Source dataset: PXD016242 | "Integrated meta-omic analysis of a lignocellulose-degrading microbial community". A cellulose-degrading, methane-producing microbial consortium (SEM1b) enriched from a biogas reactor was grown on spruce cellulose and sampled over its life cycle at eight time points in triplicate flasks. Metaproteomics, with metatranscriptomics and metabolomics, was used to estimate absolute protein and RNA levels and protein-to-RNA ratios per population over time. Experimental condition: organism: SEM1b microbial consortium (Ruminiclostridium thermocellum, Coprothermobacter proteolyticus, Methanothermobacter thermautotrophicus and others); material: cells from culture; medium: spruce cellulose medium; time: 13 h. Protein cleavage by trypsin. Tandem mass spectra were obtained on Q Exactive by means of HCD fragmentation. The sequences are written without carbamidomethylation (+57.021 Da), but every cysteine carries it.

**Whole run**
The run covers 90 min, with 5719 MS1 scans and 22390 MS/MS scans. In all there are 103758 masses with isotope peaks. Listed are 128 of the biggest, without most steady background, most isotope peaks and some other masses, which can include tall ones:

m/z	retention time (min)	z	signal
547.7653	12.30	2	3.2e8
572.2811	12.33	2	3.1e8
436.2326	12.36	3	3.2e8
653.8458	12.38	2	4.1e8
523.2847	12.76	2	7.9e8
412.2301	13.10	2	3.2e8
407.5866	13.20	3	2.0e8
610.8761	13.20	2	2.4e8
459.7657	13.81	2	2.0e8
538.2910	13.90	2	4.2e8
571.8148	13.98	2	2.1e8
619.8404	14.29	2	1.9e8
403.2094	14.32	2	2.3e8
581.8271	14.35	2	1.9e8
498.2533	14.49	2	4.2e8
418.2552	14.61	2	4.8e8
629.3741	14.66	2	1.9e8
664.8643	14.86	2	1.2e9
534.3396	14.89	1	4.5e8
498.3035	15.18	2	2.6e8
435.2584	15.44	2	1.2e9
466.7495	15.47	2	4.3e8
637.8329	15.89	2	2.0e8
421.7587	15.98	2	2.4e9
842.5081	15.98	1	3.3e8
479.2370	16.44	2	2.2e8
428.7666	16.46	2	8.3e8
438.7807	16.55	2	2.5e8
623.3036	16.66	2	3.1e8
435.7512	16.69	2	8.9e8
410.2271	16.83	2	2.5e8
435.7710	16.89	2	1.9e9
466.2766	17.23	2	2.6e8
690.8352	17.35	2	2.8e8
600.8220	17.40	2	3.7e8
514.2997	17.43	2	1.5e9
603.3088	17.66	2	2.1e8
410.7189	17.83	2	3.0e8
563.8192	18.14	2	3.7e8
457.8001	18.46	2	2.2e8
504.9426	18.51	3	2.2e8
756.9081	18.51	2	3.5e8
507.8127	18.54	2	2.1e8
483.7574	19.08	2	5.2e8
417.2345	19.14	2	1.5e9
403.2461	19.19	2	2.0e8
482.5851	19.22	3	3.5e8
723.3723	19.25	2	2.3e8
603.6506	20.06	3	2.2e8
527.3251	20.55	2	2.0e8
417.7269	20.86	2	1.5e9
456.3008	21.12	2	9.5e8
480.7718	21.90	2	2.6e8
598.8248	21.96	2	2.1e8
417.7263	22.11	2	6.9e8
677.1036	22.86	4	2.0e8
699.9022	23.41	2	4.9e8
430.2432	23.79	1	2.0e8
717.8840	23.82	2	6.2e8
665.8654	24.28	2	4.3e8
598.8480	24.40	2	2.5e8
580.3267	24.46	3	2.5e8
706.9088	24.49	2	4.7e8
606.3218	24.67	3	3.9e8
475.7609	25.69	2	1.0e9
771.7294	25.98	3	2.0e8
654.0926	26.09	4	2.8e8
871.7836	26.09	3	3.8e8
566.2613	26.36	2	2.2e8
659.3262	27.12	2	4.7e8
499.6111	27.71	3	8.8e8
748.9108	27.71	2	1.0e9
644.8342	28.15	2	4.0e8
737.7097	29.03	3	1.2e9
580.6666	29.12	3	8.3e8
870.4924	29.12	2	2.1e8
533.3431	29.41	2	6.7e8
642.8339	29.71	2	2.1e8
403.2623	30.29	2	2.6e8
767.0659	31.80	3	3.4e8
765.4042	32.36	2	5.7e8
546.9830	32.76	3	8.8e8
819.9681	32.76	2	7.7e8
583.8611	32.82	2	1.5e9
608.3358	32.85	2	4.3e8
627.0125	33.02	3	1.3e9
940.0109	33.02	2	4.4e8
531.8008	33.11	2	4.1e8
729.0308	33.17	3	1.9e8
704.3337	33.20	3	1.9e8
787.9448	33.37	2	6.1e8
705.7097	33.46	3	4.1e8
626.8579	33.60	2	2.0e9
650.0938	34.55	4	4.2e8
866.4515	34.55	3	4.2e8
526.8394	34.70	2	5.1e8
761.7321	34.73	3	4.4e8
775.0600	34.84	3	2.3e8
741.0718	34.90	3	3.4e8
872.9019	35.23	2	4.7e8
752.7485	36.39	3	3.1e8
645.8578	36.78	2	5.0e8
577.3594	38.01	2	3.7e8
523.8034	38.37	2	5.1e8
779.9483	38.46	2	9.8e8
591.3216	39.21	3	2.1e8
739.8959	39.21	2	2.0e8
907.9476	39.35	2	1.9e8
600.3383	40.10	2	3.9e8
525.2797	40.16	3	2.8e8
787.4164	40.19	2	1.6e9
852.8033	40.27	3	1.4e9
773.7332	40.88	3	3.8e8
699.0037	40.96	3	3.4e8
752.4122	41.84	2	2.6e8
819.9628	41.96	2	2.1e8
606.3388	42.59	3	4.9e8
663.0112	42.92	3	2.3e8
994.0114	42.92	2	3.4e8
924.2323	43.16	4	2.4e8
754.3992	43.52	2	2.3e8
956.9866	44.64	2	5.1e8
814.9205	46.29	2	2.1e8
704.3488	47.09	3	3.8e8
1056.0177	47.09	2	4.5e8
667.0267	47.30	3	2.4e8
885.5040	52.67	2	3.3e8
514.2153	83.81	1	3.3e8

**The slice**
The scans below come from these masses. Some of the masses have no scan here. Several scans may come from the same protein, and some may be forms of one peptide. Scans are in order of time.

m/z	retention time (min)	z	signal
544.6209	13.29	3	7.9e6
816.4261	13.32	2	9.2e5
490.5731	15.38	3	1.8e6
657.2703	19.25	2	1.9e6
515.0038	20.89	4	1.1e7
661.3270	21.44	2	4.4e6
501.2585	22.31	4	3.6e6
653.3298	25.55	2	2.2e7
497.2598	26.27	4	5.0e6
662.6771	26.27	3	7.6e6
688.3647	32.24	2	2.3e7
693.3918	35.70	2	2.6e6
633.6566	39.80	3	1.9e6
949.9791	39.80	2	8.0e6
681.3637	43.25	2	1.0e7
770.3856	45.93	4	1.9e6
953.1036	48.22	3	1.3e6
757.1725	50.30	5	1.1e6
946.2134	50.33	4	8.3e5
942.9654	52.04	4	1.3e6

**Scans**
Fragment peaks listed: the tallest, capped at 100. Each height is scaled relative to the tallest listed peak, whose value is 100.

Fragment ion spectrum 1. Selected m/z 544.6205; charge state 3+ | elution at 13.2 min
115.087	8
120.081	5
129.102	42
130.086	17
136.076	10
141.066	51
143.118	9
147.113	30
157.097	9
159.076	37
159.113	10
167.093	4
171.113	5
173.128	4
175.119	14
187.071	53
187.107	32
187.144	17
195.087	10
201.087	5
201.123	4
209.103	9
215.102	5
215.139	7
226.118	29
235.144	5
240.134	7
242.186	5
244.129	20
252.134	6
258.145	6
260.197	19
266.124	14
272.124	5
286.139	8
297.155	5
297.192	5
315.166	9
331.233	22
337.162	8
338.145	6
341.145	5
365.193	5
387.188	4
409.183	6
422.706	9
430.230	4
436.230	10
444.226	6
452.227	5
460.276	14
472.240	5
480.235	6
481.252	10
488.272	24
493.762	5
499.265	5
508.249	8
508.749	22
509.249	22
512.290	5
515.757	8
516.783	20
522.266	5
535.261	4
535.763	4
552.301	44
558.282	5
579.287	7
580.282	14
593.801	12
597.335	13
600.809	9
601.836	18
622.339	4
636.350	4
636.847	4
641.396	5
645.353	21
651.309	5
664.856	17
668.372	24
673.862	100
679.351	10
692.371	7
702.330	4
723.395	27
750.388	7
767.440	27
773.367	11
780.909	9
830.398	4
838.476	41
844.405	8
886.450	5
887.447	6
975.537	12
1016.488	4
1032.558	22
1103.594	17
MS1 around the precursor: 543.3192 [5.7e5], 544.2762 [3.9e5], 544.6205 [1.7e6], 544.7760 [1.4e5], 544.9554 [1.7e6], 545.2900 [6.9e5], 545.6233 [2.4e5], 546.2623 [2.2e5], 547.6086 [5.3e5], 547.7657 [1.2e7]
Candidate peptides:
- ADVGSVAGHAVAHEALK | 99%
Labelled peaks: 129.102 y1-H2O, 130.086 y1-NH3, 143.118 int(VA-CO), 147.113 y1, 157.097 int(VG), 159.076 a2, 159.113 int(SV-CO), 167.093 int(GH-CO), 171.113 int(VA), 187.071 b2, 187.107 int(SV), 195.087 int(GH), 201.087 int(EA), 209.103 int(HA), 215.102 int(DV), 226.118 int(VGS-H2O), 242.186 y2-H2O, 244.129 int(VGS), 258.145 a3, 260.197 y2, 266.124 int(AGH), 272.124 int(DVG), 286.139 b3, 315.166 int(GSVA), 331.233 y3, 337.162 int(AGHA), 338.145 int(AHE), 365.193 int(VAGH), 409.183 int(AHEA), 460.276 y4, 488.272 y9++, 516.783 y10++, 552.301 y11++, 597.335 y5, 601.836 y12++, 636.350 y13-H2O++, 636.847 y13-H2O++ 13C, 645.353 y13++, 651.309 b14++, 664.856 y14-H2O++, 668.372 y6, 673.862 y14++, 723.395 y15++, 767.440 y7, 780.909 y16++, 838.476 y8, 975.537 y9, 1032.558 y10, 1103.594 y11

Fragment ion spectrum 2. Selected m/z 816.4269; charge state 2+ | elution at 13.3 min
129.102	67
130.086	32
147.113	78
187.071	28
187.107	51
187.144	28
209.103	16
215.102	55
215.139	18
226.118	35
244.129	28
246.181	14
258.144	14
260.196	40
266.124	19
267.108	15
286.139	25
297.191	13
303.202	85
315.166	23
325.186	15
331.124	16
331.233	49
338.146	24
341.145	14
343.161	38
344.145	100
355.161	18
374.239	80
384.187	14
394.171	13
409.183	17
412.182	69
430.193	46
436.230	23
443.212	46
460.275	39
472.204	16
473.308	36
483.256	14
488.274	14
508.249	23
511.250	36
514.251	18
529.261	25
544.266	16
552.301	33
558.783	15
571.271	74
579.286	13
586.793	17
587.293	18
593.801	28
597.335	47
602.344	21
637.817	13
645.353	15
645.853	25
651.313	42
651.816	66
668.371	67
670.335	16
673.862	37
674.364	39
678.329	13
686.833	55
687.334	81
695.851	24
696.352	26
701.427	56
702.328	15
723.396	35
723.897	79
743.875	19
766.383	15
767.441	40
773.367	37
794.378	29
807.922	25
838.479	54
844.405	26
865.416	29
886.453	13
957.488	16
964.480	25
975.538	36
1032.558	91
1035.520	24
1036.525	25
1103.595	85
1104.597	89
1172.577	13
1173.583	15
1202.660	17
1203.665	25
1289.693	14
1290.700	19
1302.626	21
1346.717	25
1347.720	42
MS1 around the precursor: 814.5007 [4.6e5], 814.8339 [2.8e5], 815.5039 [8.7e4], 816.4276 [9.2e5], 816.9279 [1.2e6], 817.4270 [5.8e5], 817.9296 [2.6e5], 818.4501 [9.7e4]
Same neutral mass as scan 1, at another charge and at about the same time. Recurring here: scan 1's y9, y9++, y10, y11, y11++, y13++, y14++ and y15++.
Candidate peptides:
- ADVGSVAGHAVAHEALK | 99%
Labelled peaks: 129.102 y1-H2O, 130.086 y1-NH3, 147.113 y1, 187.071 b2, 187.107 int(SV), 209.103 int(HA), 215.102 int(DV), 226.118 int(VGS-H2O), 244.129 int(VGS), 258.144 a3, 260.196 y2, 266.124 int(AGH), 267.108 int(HE), 286.139 b3, 315.166 a4, 331.233 y3, 338.146 int(AHE), 343.161 b4, 409.183 int(AHEA), 412.182 b5-H2O, 430.193 b5, 460.275 y4, 488.274 y9++, 511.250 b6-H2O, 529.261 b6, 552.301 y11++, 586.793 b13++, 587.293 b13++ 13C, 597.335 y5, 645.353 y13++, 651.313 b14++, 651.816 b14++ 13C, 668.371 y6, 673.862 y14++, 674.364 y14++ 13C, 686.833 b15++, 687.334 b15++ 13C, 723.396 y15++, 766.383 a9, 767.441 y7, 794.378 b9, 807.922 parent-NH3++, 838.479 y8, 865.416 b10, 964.480 b11, 975.538 y9, 1032.558 y10, 1035.520 b12, 1036.525 b12 13C, 1103.595 y11, 1104.597 y11 13C, 1172.577 b13, 1173.583 b13 13C, 1202.660 y12, 1203.665 y12 13C, 1289.693 y13, 1290.700 y13 13C, 1346.717 y14

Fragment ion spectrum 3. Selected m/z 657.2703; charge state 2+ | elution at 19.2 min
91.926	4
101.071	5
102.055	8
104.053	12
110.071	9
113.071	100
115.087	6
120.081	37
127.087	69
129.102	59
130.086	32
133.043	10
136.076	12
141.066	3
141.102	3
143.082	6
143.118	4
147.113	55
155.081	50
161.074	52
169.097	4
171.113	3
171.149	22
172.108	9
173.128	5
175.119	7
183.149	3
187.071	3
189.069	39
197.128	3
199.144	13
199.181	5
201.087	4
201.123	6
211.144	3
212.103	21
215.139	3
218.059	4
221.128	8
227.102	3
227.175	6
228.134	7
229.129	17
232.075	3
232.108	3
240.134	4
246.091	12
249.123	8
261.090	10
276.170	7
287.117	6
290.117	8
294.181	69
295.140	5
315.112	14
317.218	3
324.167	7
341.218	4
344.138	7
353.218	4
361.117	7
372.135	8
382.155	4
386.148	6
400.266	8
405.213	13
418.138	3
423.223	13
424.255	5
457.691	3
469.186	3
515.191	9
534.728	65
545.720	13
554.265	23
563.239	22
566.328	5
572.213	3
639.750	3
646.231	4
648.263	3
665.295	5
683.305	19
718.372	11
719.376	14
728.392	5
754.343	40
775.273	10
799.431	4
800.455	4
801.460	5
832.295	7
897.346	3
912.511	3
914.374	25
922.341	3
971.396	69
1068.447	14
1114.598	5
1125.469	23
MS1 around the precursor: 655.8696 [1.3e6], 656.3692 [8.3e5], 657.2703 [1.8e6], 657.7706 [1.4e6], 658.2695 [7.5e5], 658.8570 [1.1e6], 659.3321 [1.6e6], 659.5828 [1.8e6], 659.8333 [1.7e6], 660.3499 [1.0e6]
Candidate peptides:
- GMGPGCAEMEFK | 99%
Labelled peaks: 102.055 imm. E, 104.053 imm. M, 120.081 imm. F, 127.087 int(GP-CO), 129.102 y1-H2O, 130.086 y1-NH3, 133.043 imm. C(cam), 147.113 y1, 155.081 int(GP), 161.074 a2, 189.069 b2, 201.087 int(AE), 212.103 int(GPG), 218.059 int(GC), 232.075 int(CA), 246.091 b3, 261.090 int(EM), 276.170 y2-H2O, 294.181 y2, 315.112 int(PGC), 361.117 int(CAE), 372.135 int(GPGC), 382.155 b5-H2O, 386.148 int(PGCA), 405.213 y3-H2O, 418.138 int(GCAE), 423.223 y3, 457.691 y7++, 515.191 int(PGCAE), 534.728 y9++, 554.265 y4, 563.239 y10++, 646.231 int(PGCAEM), 648.263 parent-H2O++, 665.295 y5-H2O, 683.305 y5, 754.343 y6, 897.346 y7-NH3, 914.374 y7, 971.396 y8, 1068.447 y9, 1125.469 y10

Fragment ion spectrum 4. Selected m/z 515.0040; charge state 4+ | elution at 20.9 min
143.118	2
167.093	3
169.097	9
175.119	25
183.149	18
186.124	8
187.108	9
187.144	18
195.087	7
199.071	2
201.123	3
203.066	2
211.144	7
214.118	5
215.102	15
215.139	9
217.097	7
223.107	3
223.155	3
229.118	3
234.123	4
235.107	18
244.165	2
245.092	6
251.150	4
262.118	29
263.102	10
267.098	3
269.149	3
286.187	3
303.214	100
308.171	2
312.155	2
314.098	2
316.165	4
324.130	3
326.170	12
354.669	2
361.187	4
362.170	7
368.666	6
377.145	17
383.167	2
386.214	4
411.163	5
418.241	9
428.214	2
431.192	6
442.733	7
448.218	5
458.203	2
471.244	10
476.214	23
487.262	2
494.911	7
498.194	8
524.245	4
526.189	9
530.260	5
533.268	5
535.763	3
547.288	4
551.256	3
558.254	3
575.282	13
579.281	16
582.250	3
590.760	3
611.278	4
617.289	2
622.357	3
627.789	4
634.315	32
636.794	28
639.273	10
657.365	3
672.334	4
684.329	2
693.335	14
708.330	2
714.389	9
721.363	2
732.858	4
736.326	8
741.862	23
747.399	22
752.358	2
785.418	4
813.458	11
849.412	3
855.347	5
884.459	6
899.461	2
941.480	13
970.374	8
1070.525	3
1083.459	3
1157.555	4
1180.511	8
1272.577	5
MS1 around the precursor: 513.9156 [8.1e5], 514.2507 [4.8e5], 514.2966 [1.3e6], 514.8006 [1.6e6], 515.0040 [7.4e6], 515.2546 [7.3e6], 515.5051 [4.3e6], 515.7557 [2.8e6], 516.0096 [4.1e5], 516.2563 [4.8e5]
Candidate peptides: not identified

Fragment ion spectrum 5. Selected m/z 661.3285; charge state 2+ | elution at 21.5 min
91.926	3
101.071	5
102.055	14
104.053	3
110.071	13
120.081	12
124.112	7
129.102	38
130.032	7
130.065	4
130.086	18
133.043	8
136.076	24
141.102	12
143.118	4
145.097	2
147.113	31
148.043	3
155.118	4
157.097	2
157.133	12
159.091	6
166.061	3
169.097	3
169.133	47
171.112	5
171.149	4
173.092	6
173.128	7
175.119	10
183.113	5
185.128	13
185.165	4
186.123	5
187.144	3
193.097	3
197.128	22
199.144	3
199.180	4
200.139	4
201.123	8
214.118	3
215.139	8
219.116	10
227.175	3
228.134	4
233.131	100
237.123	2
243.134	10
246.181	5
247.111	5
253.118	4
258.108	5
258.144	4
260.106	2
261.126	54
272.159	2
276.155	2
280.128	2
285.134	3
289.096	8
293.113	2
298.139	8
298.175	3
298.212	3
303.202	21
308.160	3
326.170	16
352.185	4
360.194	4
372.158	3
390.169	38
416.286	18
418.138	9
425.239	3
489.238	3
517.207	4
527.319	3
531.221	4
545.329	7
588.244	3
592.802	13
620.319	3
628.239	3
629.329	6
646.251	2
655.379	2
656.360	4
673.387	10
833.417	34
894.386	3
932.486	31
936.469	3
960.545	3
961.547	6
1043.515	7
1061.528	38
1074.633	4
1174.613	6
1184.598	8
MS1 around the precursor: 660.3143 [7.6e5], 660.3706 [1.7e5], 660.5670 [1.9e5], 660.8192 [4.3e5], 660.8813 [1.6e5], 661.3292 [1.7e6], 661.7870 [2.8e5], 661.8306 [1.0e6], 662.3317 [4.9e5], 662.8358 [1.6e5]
Candidate peptides:
- M(ox)LEVCQELGVK | 99%
Labelled peaks: 101.071 imm. Q, 102.055 imm. E, 104.053 imm. M, 129.102 y1-H2O, 130.086 y1-NH3, 133.043 imm. C(cam), 143.118 int(LG-CO), 147.113 y1, 157.097 int(GV), 171.112 int(LG), 197.128 b2-CH4SO, 215.139 int(LE-CO), 233.131 a2, 243.134 int(LE), 246.181 y2, 258.108 int(QE), 260.106 int(VC), 261.126 b2, 289.096 int(CQ), 303.202 y3, 326.170 b3-CH4SO, 372.158 b3-H2O, 390.169 b3, 416.286 y4, 418.138 int(CQE), 425.239 b4-CH4SO, 489.238 b4, 517.207 int(EVCQ), 527.319 y5-H2O, 531.221 int(CQEL), 545.329 y5, 629.329 parent-CH4SO++, 655.379 y6-H2O, 656.360 y6-NH3, 673.387 y6, 833.417 y7, 932.486 y8, 1043.515 y9-H2O, 1061.528 y9, 1174.613 y10

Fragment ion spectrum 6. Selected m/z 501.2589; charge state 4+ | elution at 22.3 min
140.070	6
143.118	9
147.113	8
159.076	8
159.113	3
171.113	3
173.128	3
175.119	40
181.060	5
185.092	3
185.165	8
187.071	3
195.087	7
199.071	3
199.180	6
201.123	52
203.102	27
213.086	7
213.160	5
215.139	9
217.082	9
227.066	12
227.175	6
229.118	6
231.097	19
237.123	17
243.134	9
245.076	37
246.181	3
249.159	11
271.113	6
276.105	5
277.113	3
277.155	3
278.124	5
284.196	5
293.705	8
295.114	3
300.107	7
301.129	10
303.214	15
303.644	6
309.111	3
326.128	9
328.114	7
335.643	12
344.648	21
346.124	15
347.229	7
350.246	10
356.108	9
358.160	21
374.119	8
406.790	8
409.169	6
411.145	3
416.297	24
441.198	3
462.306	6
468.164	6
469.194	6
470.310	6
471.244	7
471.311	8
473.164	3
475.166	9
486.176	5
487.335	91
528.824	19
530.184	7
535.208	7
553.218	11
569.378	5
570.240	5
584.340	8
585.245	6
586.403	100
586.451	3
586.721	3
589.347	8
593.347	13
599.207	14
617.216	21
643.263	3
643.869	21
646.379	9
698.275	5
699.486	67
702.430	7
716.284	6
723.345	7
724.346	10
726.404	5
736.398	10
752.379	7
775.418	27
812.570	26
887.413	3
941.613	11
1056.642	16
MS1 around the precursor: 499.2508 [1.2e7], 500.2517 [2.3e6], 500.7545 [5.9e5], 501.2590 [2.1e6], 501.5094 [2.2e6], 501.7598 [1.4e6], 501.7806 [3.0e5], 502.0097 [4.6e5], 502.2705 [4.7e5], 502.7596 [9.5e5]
Candidate peptides:
- MGHM(ox)GSVTEDELLVALKR | 95%
- M(ox)GHMGSVTEDELLVALKR | 5%
Labelled peaks, assuming the first: 143.118 int(VA-CO), 171.113 int(VA), 173.128 int(VT-CO), 175.119 y1, 185.165 int(LV-CO), 195.087 int(GH), 199.180 int(LL-CO), 201.123 int(VT), 203.102 int(TE-CO), 213.086 int(TE-H2O), 213.160 int(LV), 215.139 int(EL-CO), 217.082 int(ED-CO), 227.066 int(ED-H2O), 227.175 int(LL), 231.097 int(TE), 243.134 int(EL), 245.076 int(ED), 284.196 int(LVA), 293.705 y5++, 300.107 b6-H2O++, 303.214 y2, 309.111 b6++, 326.128 b3, 328.114 int(TED-H2O), 346.124 int(TED), 350.246 y6++, 356.108 int(EDE-H2O), 358.160 int(DEL), 374.119 int(EDE), 406.790 y7++, 409.169 b8++, 416.297 y3, 462.306 y8-H2O++, 470.310 y4-NH3, 471.244 int(DELL), 471.311 y8++, 473.164 b4, 475.166 int(TEDE), 487.335 y4, 528.824 y9++, 530.184 b5, 553.218 b6-CH4SO, 569.378 y5-NH3, 584.340 y10-H2O++, 586.403 y5, 586.721 b11-H2O++, 593.347 y10++, 599.207 b6-H2O, 617.216 b6, 643.263 b12-H2O++, 643.869 y11++, 698.275 b7-H2O, 699.486 y6, 716.284 b7, 812.570 y7, 941.613 y8, 1056.642 y9

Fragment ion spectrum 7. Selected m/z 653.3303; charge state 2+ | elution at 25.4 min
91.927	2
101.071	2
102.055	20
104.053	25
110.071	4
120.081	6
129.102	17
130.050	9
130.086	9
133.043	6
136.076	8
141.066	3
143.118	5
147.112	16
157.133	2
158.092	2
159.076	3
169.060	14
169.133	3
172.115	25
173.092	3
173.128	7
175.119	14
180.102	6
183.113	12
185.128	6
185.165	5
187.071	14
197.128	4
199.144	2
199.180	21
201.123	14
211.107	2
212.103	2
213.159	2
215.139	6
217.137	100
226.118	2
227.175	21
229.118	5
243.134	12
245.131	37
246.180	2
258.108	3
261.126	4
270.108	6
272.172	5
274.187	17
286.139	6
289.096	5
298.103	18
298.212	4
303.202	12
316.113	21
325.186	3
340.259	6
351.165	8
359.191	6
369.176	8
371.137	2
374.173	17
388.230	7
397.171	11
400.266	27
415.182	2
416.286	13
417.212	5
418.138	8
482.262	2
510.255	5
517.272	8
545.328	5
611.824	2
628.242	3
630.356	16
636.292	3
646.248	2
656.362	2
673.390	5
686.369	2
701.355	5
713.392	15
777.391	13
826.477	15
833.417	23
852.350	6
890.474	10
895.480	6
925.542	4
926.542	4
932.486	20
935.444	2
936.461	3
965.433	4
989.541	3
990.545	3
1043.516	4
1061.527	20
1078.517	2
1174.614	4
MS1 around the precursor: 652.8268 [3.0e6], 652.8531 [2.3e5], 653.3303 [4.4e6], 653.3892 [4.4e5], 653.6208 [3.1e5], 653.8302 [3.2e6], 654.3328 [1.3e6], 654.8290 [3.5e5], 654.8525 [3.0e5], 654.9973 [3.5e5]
Relative to scan 5, this peptide measures about 16.00 Da lighter. Shared peaks include that scan's y3, y4, y5, y6, y7, y8, y9 and y10. Moved by the same mass: that scan's b2 to 245.131, b3 to 374.173.
Candidate peptides:
- MLEVCQELGVK | 99%
Labelled peaks: 101.071 imm. Q, 102.055 imm. E, 104.053 imm. M, 129.102 y1-H2O, 130.086 y1-NH3, 133.043 imm. C(cam), 147.112 y1, 217.137 a2, 245.131 b2, 246.180 y2, 303.202 y3, 374.173 b3, 416.286 y4, 417.212 y7++, 418.138 int(CQE), 545.328 y5, 656.362 y6-NH3, 673.390 y6, 833.417 y7, 932.486 y8, 1043.516 y9-H2O, 1061.527 y9, 1174.614 y10
Probably mixed in: EGEVLM(ox)LENVR (2+), giving 175.119 y1, 187.071 b2, 274.187 y2, 316.113 b3, 388.230 y3, 415.182 b4, 517.272 y4, 630.356 y5, 777.391 y6, 890.474 y7, 989.541 y8

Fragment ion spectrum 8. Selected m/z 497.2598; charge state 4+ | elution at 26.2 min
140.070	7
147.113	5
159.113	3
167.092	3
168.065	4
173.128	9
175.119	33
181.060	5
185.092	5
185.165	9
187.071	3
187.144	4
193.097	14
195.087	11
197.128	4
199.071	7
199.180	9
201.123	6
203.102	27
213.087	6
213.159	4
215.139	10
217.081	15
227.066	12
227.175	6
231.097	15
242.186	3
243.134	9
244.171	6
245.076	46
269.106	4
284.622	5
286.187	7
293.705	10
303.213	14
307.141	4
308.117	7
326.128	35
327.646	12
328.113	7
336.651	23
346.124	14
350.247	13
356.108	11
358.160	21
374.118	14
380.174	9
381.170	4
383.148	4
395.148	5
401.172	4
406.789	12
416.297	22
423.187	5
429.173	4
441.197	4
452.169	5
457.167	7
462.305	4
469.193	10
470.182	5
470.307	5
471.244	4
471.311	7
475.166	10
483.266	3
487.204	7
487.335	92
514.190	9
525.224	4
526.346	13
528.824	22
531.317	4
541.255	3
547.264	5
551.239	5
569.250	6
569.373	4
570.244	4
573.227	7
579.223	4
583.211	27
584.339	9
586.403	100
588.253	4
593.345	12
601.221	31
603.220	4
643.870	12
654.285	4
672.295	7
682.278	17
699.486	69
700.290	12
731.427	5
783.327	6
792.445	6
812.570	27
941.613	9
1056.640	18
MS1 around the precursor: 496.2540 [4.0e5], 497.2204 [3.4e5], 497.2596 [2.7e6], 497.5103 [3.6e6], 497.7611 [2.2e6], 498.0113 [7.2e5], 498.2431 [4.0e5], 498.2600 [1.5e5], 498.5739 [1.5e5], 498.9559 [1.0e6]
Relative to scan 6, the neutral mass is about 16.00 Da lighter. The peaks in common include scan 6's y7, y7++, y8, y8++, y9, y9++, y10++ and y11++. Moved by the same mass, divided by the ion's charge: that scan's b4 to 457.167, b5 to 514.190, b6 to 601.221, b7 to 700.290, b8++ to 401.172.
Candidate peptides:
- MGHMGSVTEDELLVALKR | 99%
Labelled peaks: 167.092 int(GH-CO), 173.128 int(VT-CO), 175.119 y1, 185.165 int(LV-CO), 195.087 int(GH), 199.180 int(LL-CO), 201.123 int(VT), 203.102 int(TE-CO), 213.087 int(TE-H2O), 213.159 int(LV), 215.139 int(EL-CO), 217.081 int(ED-CO), 227.066 int(ED-H2O), 227.175 int(LL), 231.097 int(TE), 242.186 int(LK), 243.134 int(EL), 244.171 y4++, 245.076 int(ED), 269.106 int(HM), 286.187 y2-NH3, 293.705 y5++, 303.213 y2, 308.117 b3-H2O, 326.128 b3, 328.113 int(TED-H2O), 346.124 int(TED), 350.247 y6++, 356.108 int(EDE-H2O), 358.160 int(DEL), 374.118 int(EDE), 383.148 int(GHMG), 401.172 b8++, 406.789 y7++, 416.297 y3, 429.173 a4, 457.167 b4, 462.305 y8-H2O++, 470.307 y4-NH3, 471.244 int(DELL), 471.311 y8++, 475.166 int(TEDE), 487.204 int(EDEL), 487.335 y4, 514.190 b5, 528.824 y9++, 569.373 y5-NH3, 573.227 a6, 583.211 b6-H2O, 584.339 y10-H2O++, 586.403 y5, 593.345 y10++, 601.221 b6, 643.870 y11++, 672.295 a7, 682.278 b7-H2O, 699.486 y6, 700.290 b7, 783.327 b8-H2O, 812.570 y7, 941.613 y8, 1056.640 y9

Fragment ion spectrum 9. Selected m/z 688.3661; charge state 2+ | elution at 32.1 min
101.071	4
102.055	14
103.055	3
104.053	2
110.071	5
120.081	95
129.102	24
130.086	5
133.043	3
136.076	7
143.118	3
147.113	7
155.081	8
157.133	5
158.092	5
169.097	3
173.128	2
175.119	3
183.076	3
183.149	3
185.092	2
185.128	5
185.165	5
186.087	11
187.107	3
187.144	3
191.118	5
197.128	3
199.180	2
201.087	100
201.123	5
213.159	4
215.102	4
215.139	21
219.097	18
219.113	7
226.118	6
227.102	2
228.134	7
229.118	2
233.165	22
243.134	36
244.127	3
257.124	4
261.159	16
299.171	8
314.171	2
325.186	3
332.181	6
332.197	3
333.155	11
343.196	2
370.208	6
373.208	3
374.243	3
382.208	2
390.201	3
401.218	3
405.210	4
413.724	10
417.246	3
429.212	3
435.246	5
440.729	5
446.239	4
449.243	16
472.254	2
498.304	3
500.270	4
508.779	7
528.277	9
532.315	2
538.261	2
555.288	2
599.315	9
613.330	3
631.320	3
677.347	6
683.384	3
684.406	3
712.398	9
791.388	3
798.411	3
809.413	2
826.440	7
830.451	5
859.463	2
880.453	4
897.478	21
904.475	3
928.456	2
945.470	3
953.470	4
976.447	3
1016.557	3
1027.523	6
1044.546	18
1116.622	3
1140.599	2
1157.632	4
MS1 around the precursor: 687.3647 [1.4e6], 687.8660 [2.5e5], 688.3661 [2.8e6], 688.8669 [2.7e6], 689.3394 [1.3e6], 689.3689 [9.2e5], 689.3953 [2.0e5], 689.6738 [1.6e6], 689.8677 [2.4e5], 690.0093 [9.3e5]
Candidate peptides:
- VDKGQALNAFLEA | 99%
Labelled peaks: 101.071 imm. Q, 102.055 imm. E, 120.081 imm. F, 157.133 int(AL-CO), 158.092 int(GQ-CO), 185.128 int(AL), 186.087 int(GQ), 187.107 a2, 191.118 int(AF-CO), 201.087 y2-H2O, 215.102 b2, 215.139 int(LE-CO), 219.097 y2, 219.113 int(AF), 228.134 int(LN), 233.165 int(FL-CO), 243.134 int(LE), 244.127 int(DK), 257.124 int(GQA), 261.159 int(FL), 299.171 int(ALN), 314.171 y3-H2O, 325.186 b3-H2O, 332.181 y3, 332.197 int(AFL), 333.155 int(NAF), 343.196 b3, 370.208 int(GQAL), 382.208 b4-H2O, 390.201 int(FLE), 405.210 b8-NH3++, 413.724 b8++, 429.212 int(DKGQ), 440.729 b9-NH3++, 446.239 int(LNAF), 449.243 b9++, 528.277 b5, 599.315 b6, 684.406 a7, 712.398 b7, 809.413 b8-NH3, 826.440 b8, 880.453 b9-NH3, 897.478 b9, 1016.557 a10, 1027.523 b10-NH3, 1044.546 b10, 1140.599 b11-NH3, 1157.632 b11

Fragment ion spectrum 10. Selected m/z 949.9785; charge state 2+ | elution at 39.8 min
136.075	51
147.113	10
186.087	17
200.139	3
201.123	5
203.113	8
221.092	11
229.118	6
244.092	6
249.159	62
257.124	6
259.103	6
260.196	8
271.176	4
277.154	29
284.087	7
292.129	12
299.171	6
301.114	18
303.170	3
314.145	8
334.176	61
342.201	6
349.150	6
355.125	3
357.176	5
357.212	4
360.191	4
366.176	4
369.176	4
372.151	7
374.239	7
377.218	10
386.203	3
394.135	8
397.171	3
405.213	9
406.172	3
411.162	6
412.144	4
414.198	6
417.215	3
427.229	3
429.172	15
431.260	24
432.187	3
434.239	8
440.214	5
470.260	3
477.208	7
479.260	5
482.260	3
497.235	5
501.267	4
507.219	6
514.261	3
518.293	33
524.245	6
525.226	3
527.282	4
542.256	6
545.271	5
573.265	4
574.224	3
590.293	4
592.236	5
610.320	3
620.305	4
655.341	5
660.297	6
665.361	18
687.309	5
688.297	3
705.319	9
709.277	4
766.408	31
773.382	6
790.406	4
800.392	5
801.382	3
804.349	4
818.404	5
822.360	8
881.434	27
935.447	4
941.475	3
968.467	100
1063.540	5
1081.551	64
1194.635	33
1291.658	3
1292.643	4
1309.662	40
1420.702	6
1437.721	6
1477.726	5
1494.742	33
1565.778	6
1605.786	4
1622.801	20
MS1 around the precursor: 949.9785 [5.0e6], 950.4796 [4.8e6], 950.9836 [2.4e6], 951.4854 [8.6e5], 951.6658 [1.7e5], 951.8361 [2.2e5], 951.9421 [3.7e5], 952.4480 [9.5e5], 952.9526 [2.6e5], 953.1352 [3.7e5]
Candidate peptides:
- LYGAGQDLLSDTFSGNIK | 99%
Labelled peaks: 136.075 imm. Y, 147.113 y1, 186.087 int(GQ), 201.123 int(LS), 221.092 int(YG), 229.118 int(DL), 244.092 int(QD), 249.159 a2, 257.124 int(AGQ), 259.103 int(SGN), 260.196 y2, 277.154 b2, 292.129 int(YGA), 301.114 int(GQD), 314.145 int(GAGQ), 334.176 b3, 342.201 int(DLL), 349.150 int(YGAG), 357.176 int(QDL), 357.212 y3-NH3, 372.151 int(AGQD), 374.239 y3, 377.218 a4, 405.213 b4, 406.172 int(FSGN), 414.198 int(GQDL), 431.260 y4, 470.260 int(QDLL), 501.267 y5-NH3, 518.293 y5, 573.265 b6-NH3, 590.293 b6, 655.341 y12++, 665.361 y6, 687.309 b7-H2O, 688.297 b7-NH3, 705.319 b7, 766.408 y7, 790.406 a8, 800.392 b8-H2O, 801.382 b8-NH3, 818.404 b8, 881.434 y8, 968.467 y9, 1063.540 y10-H2O, 1081.551 y10, 1194.635 y11, 1291.658 y12-H2O, 1292.643 y12-NH3, 1309.662 y12, 1420.702 y13-NH3, 1437.721 y13, 1477.726 y14-NH3, 1494.742 y14, 1565.778 y15, 1605.786 y16-NH3, 1622.801 y16

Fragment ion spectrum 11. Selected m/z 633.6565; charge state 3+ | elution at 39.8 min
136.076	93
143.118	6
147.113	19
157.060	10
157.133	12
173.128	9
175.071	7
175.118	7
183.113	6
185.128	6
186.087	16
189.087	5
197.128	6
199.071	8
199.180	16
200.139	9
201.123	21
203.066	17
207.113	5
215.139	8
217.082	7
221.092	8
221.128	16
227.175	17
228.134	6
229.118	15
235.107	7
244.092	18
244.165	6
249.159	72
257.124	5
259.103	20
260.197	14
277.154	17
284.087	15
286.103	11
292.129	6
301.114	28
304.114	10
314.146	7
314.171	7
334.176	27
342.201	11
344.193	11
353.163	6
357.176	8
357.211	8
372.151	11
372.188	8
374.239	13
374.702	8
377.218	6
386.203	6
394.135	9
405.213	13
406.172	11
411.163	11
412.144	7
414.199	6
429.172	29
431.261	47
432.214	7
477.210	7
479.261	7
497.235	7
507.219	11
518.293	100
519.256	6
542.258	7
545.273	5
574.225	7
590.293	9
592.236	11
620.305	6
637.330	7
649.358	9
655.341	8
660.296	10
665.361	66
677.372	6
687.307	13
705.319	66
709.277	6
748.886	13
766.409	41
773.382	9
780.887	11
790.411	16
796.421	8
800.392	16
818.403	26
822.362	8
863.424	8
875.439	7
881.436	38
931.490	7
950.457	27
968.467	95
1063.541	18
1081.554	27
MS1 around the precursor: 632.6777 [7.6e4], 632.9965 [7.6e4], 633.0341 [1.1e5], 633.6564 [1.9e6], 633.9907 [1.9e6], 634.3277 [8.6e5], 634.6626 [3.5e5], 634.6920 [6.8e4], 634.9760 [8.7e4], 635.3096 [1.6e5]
Same neutral mass as scan 10, in a different charge state and at about the same time. Shared peaks include scan 10's y4, y5, y6, y7, y8, y9, y10 and y12++.
Candidate peptides:
- LYGAGQDLLSDTFSGNIK | 99%
Labelled peaks: 136.076 imm. Y, 147.113 y1, 173.128 int(LS-CO), 175.071 int(SD-CO), 183.113 int(LS-H2O), 186.087 int(GQ), 189.087 int(DT-CO), 199.071 int(DT-H2O), 199.180 int(LL-CO), 200.139 int(NI-CO), 201.123 int(LS), 203.066 int(SD), 207.113 int(FS-CO), 217.082 int(DT), 221.092 int(YG), 227.175 int(LL), 228.134 int(NI), 229.118 int(DL), 235.107 int(FS), 244.092 int(QD), 249.159 a2, 257.124 int(AGQ), 259.103 int(SGN), 260.197 y2, 277.154 b2, 286.103 int(SDT-H2O), 292.129 int(YGA), 301.114 int(GQD), 304.114 int(SDT), 314.146 int(GAGQ), 334.176 b3, 342.201 int(DLL), 357.176 int(QDL), 357.211 y3-NH3, 372.151 int(AGQD), 372.188 int(SGNI), 374.239 y3, 374.702 y7-H2O++, 377.218 a4, 405.213 b4, 406.172 int(FSGN), 414.199 int(GQDL), 431.261 y4, 432.214 y8-H2O++, 518.293 y5, 590.293 b6, 655.341 y12++, 665.361 y6, 687.307 b7-H2O, 705.319 b7, 766.409 y7, 790.411 a8, 800.392 b8-H2O, 818.403 b8, 863.424 y8-H2O, 881.436 y8, 931.490 b9, 950.457 y9-H2O, 968.467 y9, 1063.541 y10-H2O, 1081.554 y10

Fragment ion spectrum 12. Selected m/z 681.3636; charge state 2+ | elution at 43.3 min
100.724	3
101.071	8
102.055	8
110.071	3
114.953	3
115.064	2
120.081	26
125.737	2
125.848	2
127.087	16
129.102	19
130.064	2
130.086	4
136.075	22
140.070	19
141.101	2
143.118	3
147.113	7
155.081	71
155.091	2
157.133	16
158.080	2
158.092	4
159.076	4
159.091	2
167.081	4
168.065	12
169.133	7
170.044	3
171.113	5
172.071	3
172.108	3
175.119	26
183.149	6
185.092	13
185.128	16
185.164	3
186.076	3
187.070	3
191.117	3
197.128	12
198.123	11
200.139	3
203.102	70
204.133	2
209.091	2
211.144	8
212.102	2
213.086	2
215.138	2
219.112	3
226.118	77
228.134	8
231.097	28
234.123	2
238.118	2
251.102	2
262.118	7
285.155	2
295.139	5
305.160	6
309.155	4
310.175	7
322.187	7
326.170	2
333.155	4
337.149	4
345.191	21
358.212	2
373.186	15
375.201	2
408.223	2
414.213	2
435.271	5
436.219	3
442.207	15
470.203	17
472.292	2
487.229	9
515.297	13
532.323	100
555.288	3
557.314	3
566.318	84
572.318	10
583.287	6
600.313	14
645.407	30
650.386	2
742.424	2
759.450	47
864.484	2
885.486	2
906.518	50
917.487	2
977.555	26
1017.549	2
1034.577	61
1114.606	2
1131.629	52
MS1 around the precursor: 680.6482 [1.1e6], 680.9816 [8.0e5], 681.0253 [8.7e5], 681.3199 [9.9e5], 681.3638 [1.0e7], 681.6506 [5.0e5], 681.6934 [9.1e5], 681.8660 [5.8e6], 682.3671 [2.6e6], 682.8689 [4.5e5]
Candidate peptides:
- TEPGAFNLPLFR | 99%
Labelled peaks: 102.055 imm. E, 120.081 imm. F, 127.087 int(PG-CO), 155.081 int(PG), 158.092 y1-NH3, 175.119 y1, 183.149 int(LP-CO), 191.117 int(AF-CO), 200.139 int(NL-CO), 203.102 a2, 211.144 int(LP), 213.086 b2-H2O, 219.112 int(AF), 226.118 int(PGA), 228.134 int(NL), 231.097 b2, 234.123 int(FN-CO), 262.118 int(FN), 305.160 y2-NH3, 322.187 y2, 333.155 int(AFN), 358.212 int(PLF), 373.186 int(PGAF), 375.201 int(FNL), 435.271 y3, 487.229 int(PGAFN), 515.297 y4-NH3, 532.323 y4, 566.318 y10++, 600.313 int(PGAFNL), 645.407 y5, 742.424 y6-NH3, 759.450 y6, 906.518 y7, 977.555 y8, 1017.549 y9-NH3, 1034.577 y9, 1114.606 y10-NH3, 1131.629 y10

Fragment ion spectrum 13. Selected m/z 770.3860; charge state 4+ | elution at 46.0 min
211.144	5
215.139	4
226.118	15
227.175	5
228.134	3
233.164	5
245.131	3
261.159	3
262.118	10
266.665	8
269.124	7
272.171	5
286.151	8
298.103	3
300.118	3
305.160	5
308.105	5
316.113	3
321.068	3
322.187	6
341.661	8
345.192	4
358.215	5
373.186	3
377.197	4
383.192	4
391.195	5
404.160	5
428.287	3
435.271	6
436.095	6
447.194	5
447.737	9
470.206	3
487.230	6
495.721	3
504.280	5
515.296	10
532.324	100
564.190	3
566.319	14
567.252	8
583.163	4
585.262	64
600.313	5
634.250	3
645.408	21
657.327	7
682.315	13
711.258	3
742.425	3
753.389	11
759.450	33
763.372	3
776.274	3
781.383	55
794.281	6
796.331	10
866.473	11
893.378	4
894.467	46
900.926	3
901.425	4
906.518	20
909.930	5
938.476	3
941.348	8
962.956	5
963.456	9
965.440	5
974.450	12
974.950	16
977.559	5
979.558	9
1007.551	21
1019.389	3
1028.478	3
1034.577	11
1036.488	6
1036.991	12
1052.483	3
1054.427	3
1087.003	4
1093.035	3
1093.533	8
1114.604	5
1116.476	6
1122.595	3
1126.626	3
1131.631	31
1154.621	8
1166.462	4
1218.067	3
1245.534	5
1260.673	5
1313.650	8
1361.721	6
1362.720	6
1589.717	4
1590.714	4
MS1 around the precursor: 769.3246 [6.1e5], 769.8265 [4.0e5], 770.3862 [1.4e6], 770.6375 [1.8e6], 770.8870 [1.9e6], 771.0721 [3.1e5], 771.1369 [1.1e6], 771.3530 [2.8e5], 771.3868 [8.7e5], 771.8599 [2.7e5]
Compared with scan 12, the neutral mass is about 1716.80 Da heavier. The peaks in common include scan 12's y4, y5, y6, y7, y8, y9, y10 and y10++.
Candidate peptides:
- ERPSDPVIIFCCDKTEPGAFNLPLFR | 99%
Labelled peaks: 211.144 int(LP), 226.118 int(PGA), 227.175 int(II), 228.134 int(NL), 233.164 int(IF-CO), 261.159 int(IF), 262.118 int(FN), 266.665 y4++, 269.124 b2-NH3, 286.151 b2, 300.118 int(PSD), 305.160 y2-NH3, 308.105 int(FC), 321.068 int(CC), 322.187 y2, 341.661 b6++, 358.215 int(PLF), 373.186 int(PGAF), 391.195 b7++, 404.160 int(CDK), 435.271 y3, 436.095 int(CCD), 447.737 b8++, 487.230 int(PGAFN), 504.280 b9++, 515.296 y4-NH3, 532.324 y4, 564.190 int(CCDK), 566.319 y10++, 567.252 b5-H2O, 583.163 int(FCCD), 585.262 b5, 600.313 int(PGAFNL), 645.408 y5, 682.315 b6, 742.425 y6-NH3, 753.389 a7, 759.450 y6, 763.372 b7-H2O, 781.383 b7, 866.473 a8, 894.467 b8, 900.926 b15-H2O++, 901.425 b15-H2O++ 13C, 906.518 y7, 909.930 b15++, 962.956 y16++, 963.456 y16++ 13C, 965.440 b16-H2O++, 974.450 b16++, 974.950 b16++ 13C, 977.559 y8, 979.558 a9, 1007.551 b9, 1034.577 y9, 1036.488 y17++, 1036.991 y17++ 13C, 1087.003 b19++, 1093.035 y18++, 1114.604 y10-NH3, 1126.626 a10, 1131.631 y10, 1154.621 b10, 1260.673 y11, 1361.721 y12, 1362.720 y12 13C, 1589.717 b13, 1590.714 b13 13C

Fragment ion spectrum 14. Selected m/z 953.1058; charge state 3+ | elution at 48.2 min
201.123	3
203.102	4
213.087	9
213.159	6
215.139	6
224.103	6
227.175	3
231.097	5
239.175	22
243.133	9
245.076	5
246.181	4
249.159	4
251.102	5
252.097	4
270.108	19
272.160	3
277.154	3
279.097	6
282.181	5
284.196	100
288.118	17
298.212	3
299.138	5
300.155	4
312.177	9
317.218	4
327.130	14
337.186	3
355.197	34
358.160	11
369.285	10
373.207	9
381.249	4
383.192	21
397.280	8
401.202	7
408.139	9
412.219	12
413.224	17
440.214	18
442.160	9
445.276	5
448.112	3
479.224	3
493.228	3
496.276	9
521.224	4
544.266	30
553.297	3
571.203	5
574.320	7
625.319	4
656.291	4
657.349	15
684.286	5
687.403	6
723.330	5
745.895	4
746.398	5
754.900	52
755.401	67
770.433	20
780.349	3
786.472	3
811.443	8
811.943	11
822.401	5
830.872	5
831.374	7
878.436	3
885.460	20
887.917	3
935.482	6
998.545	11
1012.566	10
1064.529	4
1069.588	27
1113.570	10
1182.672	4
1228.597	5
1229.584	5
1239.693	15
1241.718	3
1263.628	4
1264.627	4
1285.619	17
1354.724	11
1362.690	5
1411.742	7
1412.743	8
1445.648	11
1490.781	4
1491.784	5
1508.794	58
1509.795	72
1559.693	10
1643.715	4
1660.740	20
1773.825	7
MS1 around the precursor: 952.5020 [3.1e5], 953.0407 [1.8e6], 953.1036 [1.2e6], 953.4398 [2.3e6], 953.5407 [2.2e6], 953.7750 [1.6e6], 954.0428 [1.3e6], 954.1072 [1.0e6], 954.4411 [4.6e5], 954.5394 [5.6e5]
Candidate peptides:
- ETGILEDYYITNCGDDIDLIMTHR | 99%
Labelled peaks: 203.102 a2, 213.087 b2-H2O, 231.097 b2, 270.108 b3-H2O, 272.160 int(TGI), 288.118 b3, 312.177 y2, 358.160 int(LED), 373.207 a4, 383.192 b4-H2O, 401.202 b4, 408.139 int(EDY), 413.224 y3, 442.160 int(DYY), 448.112 int(CGDD), 496.276 b5-H2O, 521.224 int(LEDY), 544.266 y4, 571.203 int(EDYY), 625.319 b6-H2O, 657.349 y5, 723.330 y12++, 770.433 y6, 780.349 y13++, 830.872 y14++, 831.374 y14++ 13C, 885.460 y7, 998.545 y8, 1113.570 y9, 1228.597 y10, 1285.619 y11, 1445.648 y12, 1559.693 y13, 1643.715 y14-NH3, 1660.740 y14, 1773.825 y15
Probably mixed in: IAVLPGDGIGPEVIEQAVK (2+), giving 246.181 y2, 284.196 b3, 317.218 y3, 397.280 b4, 445.276 y4, 574.320 y5, 687.403 y6, 786.472 y7, 1012.566 y9, 1069.588 y10, 1182.672 y11, 1239.693 y12, 1354.724 y13, 1411.742 y14, 1508.794 y15

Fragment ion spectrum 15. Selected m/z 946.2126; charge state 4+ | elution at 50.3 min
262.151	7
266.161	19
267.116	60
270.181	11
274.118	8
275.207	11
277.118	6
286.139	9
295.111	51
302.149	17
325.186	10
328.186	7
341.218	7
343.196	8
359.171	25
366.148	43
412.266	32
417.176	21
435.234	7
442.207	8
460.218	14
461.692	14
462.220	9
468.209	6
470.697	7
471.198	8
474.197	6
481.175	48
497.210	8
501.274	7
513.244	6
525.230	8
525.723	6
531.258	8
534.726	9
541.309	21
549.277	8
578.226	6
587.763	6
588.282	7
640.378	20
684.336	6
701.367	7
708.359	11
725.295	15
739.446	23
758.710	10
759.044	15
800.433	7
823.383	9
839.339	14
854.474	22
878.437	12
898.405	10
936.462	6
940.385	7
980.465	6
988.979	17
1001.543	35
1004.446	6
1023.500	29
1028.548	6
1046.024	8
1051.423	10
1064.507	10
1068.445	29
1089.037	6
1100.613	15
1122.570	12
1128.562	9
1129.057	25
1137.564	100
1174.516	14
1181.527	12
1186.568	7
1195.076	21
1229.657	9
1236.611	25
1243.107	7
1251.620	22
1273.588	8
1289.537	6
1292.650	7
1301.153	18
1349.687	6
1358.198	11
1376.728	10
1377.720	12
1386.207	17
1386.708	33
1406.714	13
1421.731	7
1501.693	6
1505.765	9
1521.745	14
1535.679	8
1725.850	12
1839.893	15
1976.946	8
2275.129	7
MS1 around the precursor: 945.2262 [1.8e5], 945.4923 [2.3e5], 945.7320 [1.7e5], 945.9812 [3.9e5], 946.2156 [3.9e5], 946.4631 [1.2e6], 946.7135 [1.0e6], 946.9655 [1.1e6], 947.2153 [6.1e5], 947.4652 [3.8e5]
Candidate peptides:
- M(ox)FADPFNTAGLVIDPSLHNGYEFEVFDVVEHKK | 99%
Labelled peaks: 262.151 y4-H2O++, 266.161 int(HK), 267.116 a2, 270.181 int(GLV), 275.207 y2, 277.118 int(EF), 295.111 b2, 302.149 b3-CH4SO, 328.186 int(VID), 341.218 int(AGLV), 343.196 int(TAGL), 359.171 int(PFN), 366.148 b3, 412.266 y3, 417.176 b4-CH4SO, 435.234 int(PSLH), 460.218 int(PFNT), 474.197 int(DPFN), 481.175 b4, 501.274 y8++, 531.258 int(PFNTA), 541.309 y4, 549.277 int(PSLHN), 578.226 b5, 588.282 int(PFNTAG), 640.378 y5, 725.295 b6, 739.446 y6, 758.710 y19+++, 759.044 y19+++ 13C, 839.339 b7, 854.474 y7, 940.385 b8, 980.465 y16-NH3++, 988.979 y16++, 1001.543 y8, 1004.446 b10-CH4SO, 1051.423 b10-NH3, 1068.445 b10, 1089.037 y18++, 1100.613 y9, 1128.562 y19-H2O++, 1129.057 y19-NH3++, 1137.564 y19++, 1181.527 b11, 1186.568 y20-NH3++, 1195.076 y20++, 1229.657 y10, 1243.107 y21-NH3++, 1251.620 y21++, 1292.650 y22-NH3++, 1301.153 y22++, 1376.728 y11, 1377.720 y11 13C, 1386.207 y24++, 1386.708 y24++ 13C, 1421.731 y25++, 1505.765 y12, 1725.850 y14, 1839.893 y15, 1976.946 y16

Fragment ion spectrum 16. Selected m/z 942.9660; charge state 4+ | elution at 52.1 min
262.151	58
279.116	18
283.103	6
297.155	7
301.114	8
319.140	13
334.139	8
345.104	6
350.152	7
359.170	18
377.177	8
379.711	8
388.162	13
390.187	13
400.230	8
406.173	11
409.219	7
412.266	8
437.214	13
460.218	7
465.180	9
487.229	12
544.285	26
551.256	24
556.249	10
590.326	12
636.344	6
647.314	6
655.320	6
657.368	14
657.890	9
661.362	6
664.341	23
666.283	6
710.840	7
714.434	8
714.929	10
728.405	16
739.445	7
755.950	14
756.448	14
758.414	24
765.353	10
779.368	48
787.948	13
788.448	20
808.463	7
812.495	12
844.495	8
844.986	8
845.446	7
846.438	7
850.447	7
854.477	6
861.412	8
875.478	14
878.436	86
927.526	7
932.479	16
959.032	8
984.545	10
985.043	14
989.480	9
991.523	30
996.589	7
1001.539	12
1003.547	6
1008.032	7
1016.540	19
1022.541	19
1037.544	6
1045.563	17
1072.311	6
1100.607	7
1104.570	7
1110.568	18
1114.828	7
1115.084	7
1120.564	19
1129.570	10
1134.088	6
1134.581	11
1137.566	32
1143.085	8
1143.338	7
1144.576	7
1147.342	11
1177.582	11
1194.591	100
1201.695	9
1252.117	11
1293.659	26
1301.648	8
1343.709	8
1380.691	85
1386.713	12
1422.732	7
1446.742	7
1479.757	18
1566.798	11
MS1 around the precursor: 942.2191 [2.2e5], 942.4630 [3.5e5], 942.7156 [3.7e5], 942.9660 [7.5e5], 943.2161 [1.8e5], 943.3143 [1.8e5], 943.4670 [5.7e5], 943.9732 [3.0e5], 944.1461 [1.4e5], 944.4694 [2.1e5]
Candidate peptides:
- MFADPFNTAGLVIDPSLHN(deam)GYEFEVFDVVEHKK via the M+2 peak | 45%
- MFADPFNTAGLVIDPSLHNGYEFEVFDVVEHKK via the M+3 peak | 40%
Labelled peaks, assuming the first: 262.151 y4-H2O++, 279.116 b2, 350.152 b3, 412.266 y3, 465.180 b4, 739.445 y6, 854.477 y7, 989.480 y16++, 1001.539 y8, 1100.607 y9, 1252.117 y21++, 1301.648 y22++, 1386.713 y24++

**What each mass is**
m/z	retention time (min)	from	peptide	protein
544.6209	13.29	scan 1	ADVGSVAGHAVAHEALK	fbp
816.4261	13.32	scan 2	ADVGSVAGHAVAHEALK	fbp
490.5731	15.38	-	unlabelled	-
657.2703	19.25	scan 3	GMGPGCAEMEFK	fbp
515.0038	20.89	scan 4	unlabelled	-
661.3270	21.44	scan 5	M(ox)LEVCQELGVK	Alanine--glyoxylate aminotransferase 1 (B5Y5X4)
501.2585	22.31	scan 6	MGHM(ox)GSVTEDELLVALKR (site uncertain)	Alanine--glyoxylate aminotransferase 1 (B5Y5X4)
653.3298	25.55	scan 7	MLEVCQELGVK	Alanine--glyoxylate aminotransferase 1 (B5Y5X4)
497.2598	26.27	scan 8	MGHMGSVTEDELLVALKR	Alanine--glyoxylate aminotransferase 1 (B5Y5X4)
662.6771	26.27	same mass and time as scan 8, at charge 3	MGHMGSVTEDELLVALKR	Alanine--glyoxylate aminotransferase 1 (B5Y5X4)
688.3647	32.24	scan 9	VDKGQALNAFLEA	Alanine--glyoxylate aminotransferase 1 (B5Y5X4)
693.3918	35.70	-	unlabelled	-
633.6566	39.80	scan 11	LYGAGQDLLSDTFSGNIK	fbp
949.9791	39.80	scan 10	LYGAGQDLLSDTFSGNIK	fbp
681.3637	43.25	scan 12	TEPGAFNLPLFR	fbp
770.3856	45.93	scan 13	ERPSDPVIIFCCDKTEPGAFNLPLFR	fbp
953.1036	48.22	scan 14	ETGILEDYYITNCGDDIDLIMTHR	fbp
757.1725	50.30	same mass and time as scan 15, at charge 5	M(ox)FADPFNTAGLVIDPSLHNGYEFEVFDVVEHKK	fbp
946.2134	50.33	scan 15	M(ox)FADPFNTAGLVIDPSLHNGYEFEVFDVVEHKK	fbp
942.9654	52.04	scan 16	MFADPFNTAGLVIDPSLHN(deam)GYEFEVFDVVEHKK via the M+2 peak (uncertain)	fbp

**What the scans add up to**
- Scans 1, 2, 3, 10, 11, 12, 13, 14, 15 and 16: 7 peptides of Fructose-1,6-bisphosphate aldolase/phosphatase (fbp, O27721, Methanothermobacter thermautotrophicus). These scans cover residues 10-26, 38-61 and 89-177 of its 365 residues.
- Scans 5, 6, 7, 8 and 9: 3 peptides of Alanine--glyoxylate aminotransferase 1 (COPRO5265_1352, B5Y5X4, Coprothermobacter proteolyticus). These scans cover residues 335-376 of its 376 residues.